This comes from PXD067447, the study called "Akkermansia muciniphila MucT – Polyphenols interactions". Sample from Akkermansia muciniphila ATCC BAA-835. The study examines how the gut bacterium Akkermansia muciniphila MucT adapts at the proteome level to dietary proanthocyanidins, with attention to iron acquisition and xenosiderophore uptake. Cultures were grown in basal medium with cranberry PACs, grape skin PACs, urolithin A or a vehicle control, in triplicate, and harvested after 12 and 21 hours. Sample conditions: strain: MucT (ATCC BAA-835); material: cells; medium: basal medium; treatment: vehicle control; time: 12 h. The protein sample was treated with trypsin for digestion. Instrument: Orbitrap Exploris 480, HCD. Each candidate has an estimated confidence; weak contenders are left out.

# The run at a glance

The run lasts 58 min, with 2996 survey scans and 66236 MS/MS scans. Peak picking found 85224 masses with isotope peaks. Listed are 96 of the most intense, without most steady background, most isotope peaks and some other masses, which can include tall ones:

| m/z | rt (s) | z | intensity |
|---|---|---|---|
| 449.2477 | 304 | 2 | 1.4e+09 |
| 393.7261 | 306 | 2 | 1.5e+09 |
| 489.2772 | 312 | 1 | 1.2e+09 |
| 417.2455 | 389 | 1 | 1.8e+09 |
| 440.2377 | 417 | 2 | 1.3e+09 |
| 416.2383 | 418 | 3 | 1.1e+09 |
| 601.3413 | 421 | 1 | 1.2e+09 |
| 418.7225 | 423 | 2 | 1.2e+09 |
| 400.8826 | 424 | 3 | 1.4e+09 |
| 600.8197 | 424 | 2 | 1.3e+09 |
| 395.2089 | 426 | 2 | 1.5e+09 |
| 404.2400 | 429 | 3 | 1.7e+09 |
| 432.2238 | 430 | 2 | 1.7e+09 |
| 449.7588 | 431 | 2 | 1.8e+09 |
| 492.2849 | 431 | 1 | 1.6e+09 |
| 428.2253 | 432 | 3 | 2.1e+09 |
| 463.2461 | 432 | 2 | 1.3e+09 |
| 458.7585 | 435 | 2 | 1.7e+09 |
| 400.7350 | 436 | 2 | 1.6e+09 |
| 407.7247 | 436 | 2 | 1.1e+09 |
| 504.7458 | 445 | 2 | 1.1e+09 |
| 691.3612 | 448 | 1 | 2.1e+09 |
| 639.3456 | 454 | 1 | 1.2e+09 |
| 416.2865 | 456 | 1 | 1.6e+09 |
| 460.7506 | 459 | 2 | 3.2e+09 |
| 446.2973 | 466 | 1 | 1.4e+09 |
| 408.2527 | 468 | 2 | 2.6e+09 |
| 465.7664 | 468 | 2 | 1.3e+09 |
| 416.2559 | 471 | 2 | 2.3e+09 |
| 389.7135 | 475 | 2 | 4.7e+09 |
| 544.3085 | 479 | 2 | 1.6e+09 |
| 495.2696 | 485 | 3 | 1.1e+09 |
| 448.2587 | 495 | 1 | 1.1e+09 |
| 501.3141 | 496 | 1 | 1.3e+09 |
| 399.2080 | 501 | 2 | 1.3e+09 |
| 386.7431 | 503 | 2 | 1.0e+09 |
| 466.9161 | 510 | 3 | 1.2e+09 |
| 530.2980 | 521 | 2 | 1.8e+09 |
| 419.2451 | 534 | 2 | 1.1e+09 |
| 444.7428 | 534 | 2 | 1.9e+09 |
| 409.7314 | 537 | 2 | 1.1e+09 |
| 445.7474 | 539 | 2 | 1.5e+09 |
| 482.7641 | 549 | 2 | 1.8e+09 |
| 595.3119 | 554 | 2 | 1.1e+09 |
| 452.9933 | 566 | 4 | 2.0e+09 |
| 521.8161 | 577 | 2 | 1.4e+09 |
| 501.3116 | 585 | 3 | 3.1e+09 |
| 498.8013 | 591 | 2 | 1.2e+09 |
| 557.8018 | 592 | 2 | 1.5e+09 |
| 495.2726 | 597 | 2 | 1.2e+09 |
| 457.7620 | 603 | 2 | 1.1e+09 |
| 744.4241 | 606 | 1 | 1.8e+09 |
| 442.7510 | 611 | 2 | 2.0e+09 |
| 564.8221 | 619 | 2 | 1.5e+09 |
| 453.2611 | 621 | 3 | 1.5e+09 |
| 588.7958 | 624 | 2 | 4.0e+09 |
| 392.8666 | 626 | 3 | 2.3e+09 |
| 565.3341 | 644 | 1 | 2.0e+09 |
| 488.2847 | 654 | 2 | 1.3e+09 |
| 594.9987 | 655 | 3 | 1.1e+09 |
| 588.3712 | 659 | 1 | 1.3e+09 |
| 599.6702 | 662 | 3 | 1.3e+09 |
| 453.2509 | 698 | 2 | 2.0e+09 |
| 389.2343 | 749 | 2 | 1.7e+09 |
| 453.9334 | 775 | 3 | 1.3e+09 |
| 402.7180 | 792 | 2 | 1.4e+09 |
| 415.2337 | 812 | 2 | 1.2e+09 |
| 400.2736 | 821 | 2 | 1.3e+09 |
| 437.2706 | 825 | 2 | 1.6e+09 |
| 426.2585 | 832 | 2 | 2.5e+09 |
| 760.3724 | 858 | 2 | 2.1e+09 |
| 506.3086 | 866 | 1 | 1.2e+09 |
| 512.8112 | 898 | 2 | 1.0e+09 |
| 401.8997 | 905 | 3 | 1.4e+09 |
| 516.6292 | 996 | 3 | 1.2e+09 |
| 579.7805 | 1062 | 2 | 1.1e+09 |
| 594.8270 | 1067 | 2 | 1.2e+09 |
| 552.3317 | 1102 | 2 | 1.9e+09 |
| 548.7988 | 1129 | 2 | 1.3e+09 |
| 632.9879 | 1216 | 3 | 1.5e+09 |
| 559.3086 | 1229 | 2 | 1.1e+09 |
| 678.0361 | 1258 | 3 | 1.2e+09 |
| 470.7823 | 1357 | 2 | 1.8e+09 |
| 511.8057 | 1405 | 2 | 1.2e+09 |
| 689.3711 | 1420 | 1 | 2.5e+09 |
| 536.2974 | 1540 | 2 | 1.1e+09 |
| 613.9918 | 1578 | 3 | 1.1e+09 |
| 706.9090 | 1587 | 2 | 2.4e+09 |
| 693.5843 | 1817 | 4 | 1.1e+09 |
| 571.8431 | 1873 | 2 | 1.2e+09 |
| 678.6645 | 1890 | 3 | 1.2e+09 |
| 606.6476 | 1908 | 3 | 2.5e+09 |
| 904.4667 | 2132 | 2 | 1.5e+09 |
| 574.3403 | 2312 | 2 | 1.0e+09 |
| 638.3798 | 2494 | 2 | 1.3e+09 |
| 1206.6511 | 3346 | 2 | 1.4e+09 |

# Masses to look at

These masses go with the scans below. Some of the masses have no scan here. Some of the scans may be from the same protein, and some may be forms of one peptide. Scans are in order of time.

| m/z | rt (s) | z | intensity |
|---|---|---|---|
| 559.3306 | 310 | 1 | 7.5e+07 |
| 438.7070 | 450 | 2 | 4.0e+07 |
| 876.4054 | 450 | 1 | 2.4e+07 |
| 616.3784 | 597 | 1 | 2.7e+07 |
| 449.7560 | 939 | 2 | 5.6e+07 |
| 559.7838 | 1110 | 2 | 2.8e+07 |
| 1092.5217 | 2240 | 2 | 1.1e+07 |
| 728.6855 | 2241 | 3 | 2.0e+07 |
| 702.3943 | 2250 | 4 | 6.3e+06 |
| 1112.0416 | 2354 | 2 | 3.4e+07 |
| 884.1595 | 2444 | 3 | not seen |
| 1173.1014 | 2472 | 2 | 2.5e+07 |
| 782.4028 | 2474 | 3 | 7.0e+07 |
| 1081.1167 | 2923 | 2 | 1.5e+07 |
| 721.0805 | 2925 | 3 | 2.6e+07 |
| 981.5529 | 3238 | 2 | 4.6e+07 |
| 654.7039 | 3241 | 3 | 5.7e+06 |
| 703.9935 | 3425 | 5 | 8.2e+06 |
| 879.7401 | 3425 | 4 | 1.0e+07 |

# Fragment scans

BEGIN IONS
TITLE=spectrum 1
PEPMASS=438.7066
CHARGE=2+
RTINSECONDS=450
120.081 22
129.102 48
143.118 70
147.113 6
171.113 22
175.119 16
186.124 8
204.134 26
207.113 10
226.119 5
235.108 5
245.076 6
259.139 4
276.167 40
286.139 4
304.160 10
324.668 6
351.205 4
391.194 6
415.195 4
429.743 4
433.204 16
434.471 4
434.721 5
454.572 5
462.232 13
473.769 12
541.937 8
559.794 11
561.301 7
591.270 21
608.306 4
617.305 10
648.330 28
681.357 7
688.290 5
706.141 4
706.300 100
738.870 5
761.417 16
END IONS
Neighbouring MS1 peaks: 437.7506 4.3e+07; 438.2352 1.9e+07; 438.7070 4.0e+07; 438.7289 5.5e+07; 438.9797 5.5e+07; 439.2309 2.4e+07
Best hit: AVDEADTR, 0.99
What each peak is: 143.12 = a2 | 171.11 = b2 | 175.12 = y1 | 245.08 = internal DE | 259.14 = y2-NH3 | 276.17 = y2 | 286.14 = b3 | 391.19 = y3 | 462.23 = y4 | 591.27 = y5 | 688.29 = y6-H2O | 706.30 = y6

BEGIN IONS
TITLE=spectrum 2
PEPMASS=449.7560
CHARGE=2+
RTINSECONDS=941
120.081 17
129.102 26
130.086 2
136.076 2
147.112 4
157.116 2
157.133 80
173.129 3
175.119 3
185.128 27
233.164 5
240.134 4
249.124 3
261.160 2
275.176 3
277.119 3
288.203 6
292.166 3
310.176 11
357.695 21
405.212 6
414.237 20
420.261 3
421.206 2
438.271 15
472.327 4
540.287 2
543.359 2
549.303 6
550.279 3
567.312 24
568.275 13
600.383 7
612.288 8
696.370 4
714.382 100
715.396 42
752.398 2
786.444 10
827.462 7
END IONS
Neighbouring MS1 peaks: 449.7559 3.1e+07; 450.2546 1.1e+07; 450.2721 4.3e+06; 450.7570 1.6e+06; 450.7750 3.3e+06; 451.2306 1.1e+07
Best hit: ALFEKYK, 0.99
What each peak is: 120.08 = imm F | 129.10 = y1-H2O | 130.09 = y1-NH3 | 136.08 = imm Y | 147.11 = y1 | 157.13 = a2 | 185.13 = b2 | 233.16 = internal LF-CO | 249.12 = internal FE-CO | 261.16 = internal LF | 277.12 = internal FE | 292.17 = y2-H2O | 310.18 = y2 | 357.70 = y5 2+ | 405.21 = internal FEK | 414.24 = y6 2+ | 420.26 = y3-H2O | 421.21 = internal EKY | 438.27 = y3 | 549.30 = y4-H2O | 567.31 = y4 | 568.28 = internal FEKY | 696.37 = y5-H2O | 714.38 = y5 | 752.40 = b6 | 827.46 = y6
Likely also present: LADGAVVVR [z=2] - 175.12 = y1 | 472.33 = y4 | 543.36 = y5 | 600.38 = y6 | 786.44 = y8

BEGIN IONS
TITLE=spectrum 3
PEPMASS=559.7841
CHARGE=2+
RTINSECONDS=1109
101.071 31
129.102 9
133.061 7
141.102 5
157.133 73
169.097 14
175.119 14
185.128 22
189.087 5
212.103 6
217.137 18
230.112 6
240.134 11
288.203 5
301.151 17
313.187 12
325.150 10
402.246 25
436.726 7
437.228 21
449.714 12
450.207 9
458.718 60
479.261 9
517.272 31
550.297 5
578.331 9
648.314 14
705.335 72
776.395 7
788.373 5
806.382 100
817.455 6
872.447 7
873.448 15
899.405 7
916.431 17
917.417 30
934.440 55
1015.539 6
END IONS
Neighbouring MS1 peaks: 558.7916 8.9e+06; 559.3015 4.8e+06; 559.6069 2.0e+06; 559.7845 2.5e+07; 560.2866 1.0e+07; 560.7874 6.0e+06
Best hit: AIQTGMDNLR, 0.99
What each peak is: 101.07 = imm Q | 157.13 = a2 | 175.12 = y1 | 185.13 = b2 | 212.10 = internal QT-H2O | 230.11 = internal QT | 288.20 = y2 | 313.19 = b3 | 402.25 = y3 | 458.72 = y8-H2O 2+ | 517.27 = y4 | 648.31 = y5 | 705.34 = y6 | 788.37 = y7-H2O | 806.38 = y7 | 916.43 = y8-H2O | 917.42 = y8-NH3 | 934.44 = y8
Likely also present: APAVPAAPAAPAN [z=2] - 133.06 = y1 | 169.10 = b2 | 240.13 = b3 | 301.15 = y3 | 578.33 = b7 | 817.46 = b10

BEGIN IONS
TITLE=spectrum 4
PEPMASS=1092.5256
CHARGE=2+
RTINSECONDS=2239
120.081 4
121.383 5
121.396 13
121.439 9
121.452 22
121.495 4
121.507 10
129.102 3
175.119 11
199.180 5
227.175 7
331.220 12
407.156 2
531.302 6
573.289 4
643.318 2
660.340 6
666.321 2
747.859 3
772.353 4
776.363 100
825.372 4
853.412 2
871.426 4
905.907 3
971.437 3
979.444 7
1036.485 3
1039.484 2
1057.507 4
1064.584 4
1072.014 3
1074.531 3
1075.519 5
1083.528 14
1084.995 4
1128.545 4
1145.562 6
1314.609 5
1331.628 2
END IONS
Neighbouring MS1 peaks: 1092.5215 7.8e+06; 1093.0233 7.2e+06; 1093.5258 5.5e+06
Best hit: ILFSGDGYGEAWVEEAERR, 0.99
What each peak is: 120.08 = imm F | 175.12 = y1 | 199.18 = a2 | 227.18 = b2 | 331.22 = y2 | 407.16 = internal FSGD | 531.30 = y4 | 573.29 = y9 2+ | 643.32 = y5-NH3 | 660.34 = y5 | 666.32 = y11 2+ | 747.86 = y12 2+ | 772.35 = y6-NH3 | 776.36 = y13 2+ | 825.37 = y14-NH3 2+ | 853.41 = b8 | 871.43 = y7-NH3 | 905.91 = y16 2+ | 979.44 = y17 2+ | 1039.48 = b10 | 1057.51 = y8-NH3 | 1074.53 = y8 | 1083.53 = precursor-H2O 2+ | 1128.55 = y9-NH3 | 1145.56 = y9 | 1314.61 = y11-NH3 | 1331.63 = y11

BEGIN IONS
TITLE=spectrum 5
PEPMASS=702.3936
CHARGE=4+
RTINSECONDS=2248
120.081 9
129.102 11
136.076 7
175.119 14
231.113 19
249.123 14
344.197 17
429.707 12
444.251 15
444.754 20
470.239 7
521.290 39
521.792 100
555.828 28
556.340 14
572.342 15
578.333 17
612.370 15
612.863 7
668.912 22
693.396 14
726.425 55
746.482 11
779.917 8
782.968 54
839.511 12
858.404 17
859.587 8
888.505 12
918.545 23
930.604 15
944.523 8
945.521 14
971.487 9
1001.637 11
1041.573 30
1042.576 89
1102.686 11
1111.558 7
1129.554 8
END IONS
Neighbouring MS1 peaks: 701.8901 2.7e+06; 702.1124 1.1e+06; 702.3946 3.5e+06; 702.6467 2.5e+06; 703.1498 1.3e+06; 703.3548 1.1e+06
Best hit: ATTDRANQIGTLLDILPGQVRELRR, 0.90
What each peak is: 175.12 = y1 | 429.71 = b8 2+ | 555.83 = y9 2+ | 612.37 = y10 2+ | 668.91 = y11 2+ | 726.43 = y12 2+ | 782.97 = y13 2+ | 839.51 = y14 2+ | 858.40 = b8 | 918.55 = y16 2+ | 971.49 = b9 | 1111.56 = b11-H2O | 1129.55 = b11

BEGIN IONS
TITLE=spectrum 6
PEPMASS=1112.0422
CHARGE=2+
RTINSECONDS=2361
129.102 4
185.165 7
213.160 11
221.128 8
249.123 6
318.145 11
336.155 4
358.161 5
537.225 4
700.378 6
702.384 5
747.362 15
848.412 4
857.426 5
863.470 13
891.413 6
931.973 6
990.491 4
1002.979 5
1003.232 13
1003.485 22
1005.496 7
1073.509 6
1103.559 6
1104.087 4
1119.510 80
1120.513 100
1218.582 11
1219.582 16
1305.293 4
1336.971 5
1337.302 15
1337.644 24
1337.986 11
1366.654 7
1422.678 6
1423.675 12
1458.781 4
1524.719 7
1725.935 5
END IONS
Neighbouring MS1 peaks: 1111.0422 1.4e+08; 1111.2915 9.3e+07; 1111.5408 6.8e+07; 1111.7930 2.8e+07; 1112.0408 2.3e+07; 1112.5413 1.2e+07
Best hit: no confident match

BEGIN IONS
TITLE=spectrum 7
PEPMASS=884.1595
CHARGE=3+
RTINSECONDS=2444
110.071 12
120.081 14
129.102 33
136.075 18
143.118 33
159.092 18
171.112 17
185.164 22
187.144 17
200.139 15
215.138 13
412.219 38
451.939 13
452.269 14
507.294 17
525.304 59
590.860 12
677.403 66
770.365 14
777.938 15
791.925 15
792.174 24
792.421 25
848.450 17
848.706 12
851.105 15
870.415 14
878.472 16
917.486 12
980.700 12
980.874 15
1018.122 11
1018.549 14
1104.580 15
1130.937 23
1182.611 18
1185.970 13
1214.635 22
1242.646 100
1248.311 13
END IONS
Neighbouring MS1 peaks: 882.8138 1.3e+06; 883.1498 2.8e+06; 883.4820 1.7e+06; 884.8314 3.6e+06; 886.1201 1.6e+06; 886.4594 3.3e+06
Best hit: ATTDRANQIGTLLDILPGQVRELR, 0.60; anything else, 0.40
What each peak is: 525.30 = y9-H2O 2+ | 590.86 = y10 2+ | 792.42 = b15 2+ | 878.47 = precursor-NH3 3+ | 917.49 = b18-NH3 2+ | 1242.65 = b12

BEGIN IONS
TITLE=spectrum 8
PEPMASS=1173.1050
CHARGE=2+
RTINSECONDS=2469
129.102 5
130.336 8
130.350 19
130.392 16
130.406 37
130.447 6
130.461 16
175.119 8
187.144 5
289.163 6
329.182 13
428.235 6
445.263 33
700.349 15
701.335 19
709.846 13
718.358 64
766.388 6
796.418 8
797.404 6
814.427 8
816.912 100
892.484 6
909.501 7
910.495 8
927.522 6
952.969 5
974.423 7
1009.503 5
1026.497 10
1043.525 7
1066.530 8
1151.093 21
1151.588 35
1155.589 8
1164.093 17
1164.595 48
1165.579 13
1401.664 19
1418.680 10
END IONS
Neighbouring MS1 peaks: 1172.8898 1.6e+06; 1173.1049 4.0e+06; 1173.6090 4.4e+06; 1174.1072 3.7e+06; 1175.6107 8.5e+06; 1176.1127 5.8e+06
Best hit: TINIGVDTLPMFPLDASDRNR, 0.99
What each peak is: 175.12 = y1 | 187.14 = a2 | 289.16 = y2 | 329.18 = b3 | 428.24 = y3-NH3 | 445.26 = y3 | 700.35 = y6-H2O | 701.34 = y6-NH3 | 709.85 = y12 2+ | 718.36 = y6 | 766.39 = y13 2+ | 796.42 = b8-H2O | 797.40 = b8-NH3 | 814.43 = b8 | 816.91 = y14 2+ | 909.50 = b9-H2O | 910.50 = b9-NH3 | 927.52 = b9 | 1026.50 = y9-NH3 | 1043.53 = y9 | 1164.09 = precursor-H2O 2+ | 1164.60 = precursor-NH3 2+ | 1401.66 = y12-NH3 | 1418.68 = y12

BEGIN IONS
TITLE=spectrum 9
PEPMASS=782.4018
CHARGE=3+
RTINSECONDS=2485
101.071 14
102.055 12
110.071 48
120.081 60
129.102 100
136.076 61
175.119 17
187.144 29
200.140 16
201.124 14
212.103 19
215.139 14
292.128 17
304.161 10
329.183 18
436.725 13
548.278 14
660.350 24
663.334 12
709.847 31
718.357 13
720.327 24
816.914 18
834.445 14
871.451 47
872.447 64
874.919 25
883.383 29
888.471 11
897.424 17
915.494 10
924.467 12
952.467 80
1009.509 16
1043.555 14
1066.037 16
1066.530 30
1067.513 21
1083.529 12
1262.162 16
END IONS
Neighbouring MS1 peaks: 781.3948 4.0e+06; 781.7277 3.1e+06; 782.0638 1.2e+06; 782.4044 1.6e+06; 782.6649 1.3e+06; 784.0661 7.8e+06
Same neutral mass as scan 8, in a different charge state and at about the same time. Shared peaks include that scan's b3, y1, y6, y12 2+ and y14 2+.
Best hit: TINIGVDTLPMFPLDASDRNR, 0.90
What each peak is: 120.08 = imm F | 175.12 = y1 | 187.14 = a2 | 215.14 = b2 | 329.18 = b3 | 709.85 = y12 2+ | 718.36 = y6 | 816.91 = y14 2+ | 952.47 = y17 2+ | 1066.04 = y19 2+ | 1066.53 = y19 2+ 13C

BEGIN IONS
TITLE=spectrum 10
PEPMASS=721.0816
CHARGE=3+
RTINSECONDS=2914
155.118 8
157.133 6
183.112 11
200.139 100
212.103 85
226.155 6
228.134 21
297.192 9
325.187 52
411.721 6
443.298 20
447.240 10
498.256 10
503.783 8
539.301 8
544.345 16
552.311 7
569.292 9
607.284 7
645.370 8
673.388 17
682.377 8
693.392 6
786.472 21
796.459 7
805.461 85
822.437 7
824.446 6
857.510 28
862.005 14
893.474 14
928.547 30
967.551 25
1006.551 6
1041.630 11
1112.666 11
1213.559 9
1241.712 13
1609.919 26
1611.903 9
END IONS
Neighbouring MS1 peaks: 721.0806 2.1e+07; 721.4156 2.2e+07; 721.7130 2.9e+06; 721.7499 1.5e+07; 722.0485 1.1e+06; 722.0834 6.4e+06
Best hit: NLPNIPGTIEALAALETPKAK, 0.99
What each peak is: 200.14 = a2 | 212.10 = internal PN | 226.16 = internal PK | 228.13 = b2 | 297.19 = a3 | 325.19 = b3 | 443.30 = y4 | 498.26 = internal PGTIE | 544.35 = y5 | 552.31 = b5 | 569.29 = internal PGTIEA | 645.37 = y19 3+ | 673.39 = y6 | 786.47 = y7 | 796.46 = y16-H2O 2+ | 805.46 = y16 2+ | 857.51 = y8 | 862.01 = y17 2+ | 928.55 = y9 | 967.55 = y19 2+ | 1041.63 = y10 | 1112.67 = y11 | 1241.71 = y12 | 1609.92 = y16

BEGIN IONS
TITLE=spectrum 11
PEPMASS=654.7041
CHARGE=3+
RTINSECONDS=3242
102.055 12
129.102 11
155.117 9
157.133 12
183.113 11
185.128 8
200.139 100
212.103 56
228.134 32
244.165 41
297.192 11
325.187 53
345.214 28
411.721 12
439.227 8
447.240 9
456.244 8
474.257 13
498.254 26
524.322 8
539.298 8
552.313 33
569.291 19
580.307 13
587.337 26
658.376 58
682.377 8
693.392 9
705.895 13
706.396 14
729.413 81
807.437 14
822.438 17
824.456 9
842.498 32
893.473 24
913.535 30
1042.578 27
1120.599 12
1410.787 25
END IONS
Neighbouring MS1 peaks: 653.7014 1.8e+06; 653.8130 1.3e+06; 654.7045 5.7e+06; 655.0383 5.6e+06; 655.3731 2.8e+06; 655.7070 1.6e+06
Relative to scan 10, this peptide measures about 199.13 Da lighter. Recurring here: that scan's b2, b3 and b5. Shifted by that mass: that scan's y4 to 244.17 (y2 here), y5 to 345.21 (y3 here), y6 to 474.26 (y4 here), y7 to 587.34 (y5 here), y8 to 658.38 (y6 here).
Best hit: NLPNIPGTIEALAALETPK, 0.99
What each peak is: 102.06 = imm E | 129.10 = y1-H2O | 157.13 = internal AL-CO | 185.13 = internal AL | 200.14 = a2 | 212.10 = internal PN | 228.13 = b2 | 244.17 = y2 | 297.19 = a3 | 325.19 = b3 | 345.21 = y3 | 439.23 = b4 | 456.24 = y4-H2O | 474.26 = y4 | 498.25 = internal PGTIE | 524.32 = a5 | 552.31 = b5 | 569.29 = internal PGTIEA | 580.31 = internal PNIPGT | 587.34 = y5 | 658.38 = y6 | 705.90 = y14 2+ | 706.40 = y14 2+ 13C | 729.41 = y7 | 807.44 = b8 | 842.50 = y8 | 913.54 = y9 | 1042.58 = y10 | 1120.60 = b11 | 1410.79 = y14

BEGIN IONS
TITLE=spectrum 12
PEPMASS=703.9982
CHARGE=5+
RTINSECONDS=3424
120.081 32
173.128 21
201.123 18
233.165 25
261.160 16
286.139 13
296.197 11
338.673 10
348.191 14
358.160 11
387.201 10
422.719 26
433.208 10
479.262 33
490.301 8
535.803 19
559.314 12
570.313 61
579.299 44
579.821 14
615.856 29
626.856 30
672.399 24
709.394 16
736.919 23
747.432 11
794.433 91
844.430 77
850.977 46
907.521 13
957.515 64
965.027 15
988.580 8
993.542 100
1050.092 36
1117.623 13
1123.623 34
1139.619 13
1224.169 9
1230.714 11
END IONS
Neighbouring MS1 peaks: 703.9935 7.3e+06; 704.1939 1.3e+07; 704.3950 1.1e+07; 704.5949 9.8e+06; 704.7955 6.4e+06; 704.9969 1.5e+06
Best hit: LGAHEAPPAIISIFLGDLLDEIIEQIEKGGTKK, 0.90
What each peak is: 120.08 = imm F | 173.13 = internal IS-CO | 201.12 = internal IS | 233.17 = internal IF-CO | 261.16 = internal IF | 286.14 = internal LGD | 338.67 = b7 2+ | 348.19 = internal SIF | 358.16 = internal LDE | 387.20 = b8 2+ | 422.72 = b9 2+ | 433.21 = internal FLGD | 479.26 = b10 2+ | 490.30 = y5 | 535.80 = b11 2+ | 559.31 = y10 2+ | 570.31 = b12-H2O 2+ | 615.86 = y11 2+ | 626.86 = b13-H2O 2+ | 672.40 = y12 2+ | 709.39 = b14 2+ | 736.92 = y13 2+ | 747.43 = y7 | 844.43 = b9 | 850.98 = y15 2+ | 907.52 = y16 2+ | 957.52 = b10 | 988.58 = y9 | 993.54 = y18 2+ | 1050.09 = y19 2+ | 1117.62 = y10 | 1123.62 = y20 2+ | 1139.62 = b12-H2O | 1230.71 = y11

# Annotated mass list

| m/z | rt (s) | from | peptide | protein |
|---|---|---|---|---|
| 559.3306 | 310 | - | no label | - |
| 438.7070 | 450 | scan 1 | AVDEADTR | Glutamine synthetase catalytic region (B2URJ8) |
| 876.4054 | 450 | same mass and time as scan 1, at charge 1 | AVDEADTR | Glutamine synthetase catalytic region (B2URJ8) |
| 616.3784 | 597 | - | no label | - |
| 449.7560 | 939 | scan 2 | ALFEKYK | Glutamine synthetase catalytic region (B2URJ8) |
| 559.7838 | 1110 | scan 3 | AIQTGMDNLR | Glutamine synthetase catalytic region (B2URJ8) |
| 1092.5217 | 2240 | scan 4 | ILFSGDGYGEAWVEEAERR | Glutamine synthetase catalytic region (B2URJ8) |
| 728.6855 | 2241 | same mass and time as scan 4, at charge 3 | ILFSGDGYGEAWVEEAERR | Glutamine synthetase catalytic region (B2URJ8) |
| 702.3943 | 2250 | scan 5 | ATTDRANQIGTLLDILPGQVRELRR | Glutamine synthetase catalytic region (B2URJ8) |
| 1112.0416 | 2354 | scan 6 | no label | - |
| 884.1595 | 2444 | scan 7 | ATTDRANQIGTLLDILPGQVRELR (uncertain) | Glutamine synthetase catalytic region (B2URJ8), if the peptide is right |
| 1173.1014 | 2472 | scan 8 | TINIGVDTLPMFPLDASDRNR | Glutamine synthetase catalytic region (B2URJ8) |
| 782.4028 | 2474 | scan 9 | TINIGVDTLPMFPLDASDRNR | Glutamine synthetase catalytic region (B2URJ8) |
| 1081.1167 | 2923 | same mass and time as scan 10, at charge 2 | NLPNIPGTIEALAALETPKAK | Glutamine synthetase catalytic region (B2URJ8) |
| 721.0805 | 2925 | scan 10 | NLPNIPGTIEALAALETPKAK | Glutamine synthetase catalytic region (B2URJ8) |
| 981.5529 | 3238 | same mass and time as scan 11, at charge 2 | NLPNIPGTIEALAALETPK | Glutamine synthetase catalytic region (B2URJ8) |
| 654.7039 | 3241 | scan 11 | NLPNIPGTIEALAALETPK | Glutamine synthetase catalytic region (B2URJ8) |
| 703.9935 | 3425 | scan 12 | LGAHEAPPAIISIFLGDLLDEIIEQIEKGGTKK | Glutamine synthetase catalytic region (B2URJ8) |
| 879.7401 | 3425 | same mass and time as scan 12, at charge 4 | LGAHEAPPAIISIFLGDLLDEIIEQIEKGGTKK | Glutamine synthetase catalytic region (B2URJ8) |

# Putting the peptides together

- Scans 1, 2, 3, 4, 5, 8, 9, 10, 11 and 12: 9 peptides of Glutamine synthetase catalytic region (Amuc_1258, B2URJ8). These scans cover residues 393-425, 431-451, 523-569 and 635-677 of its 703 residues. Scan 7 may belong here too.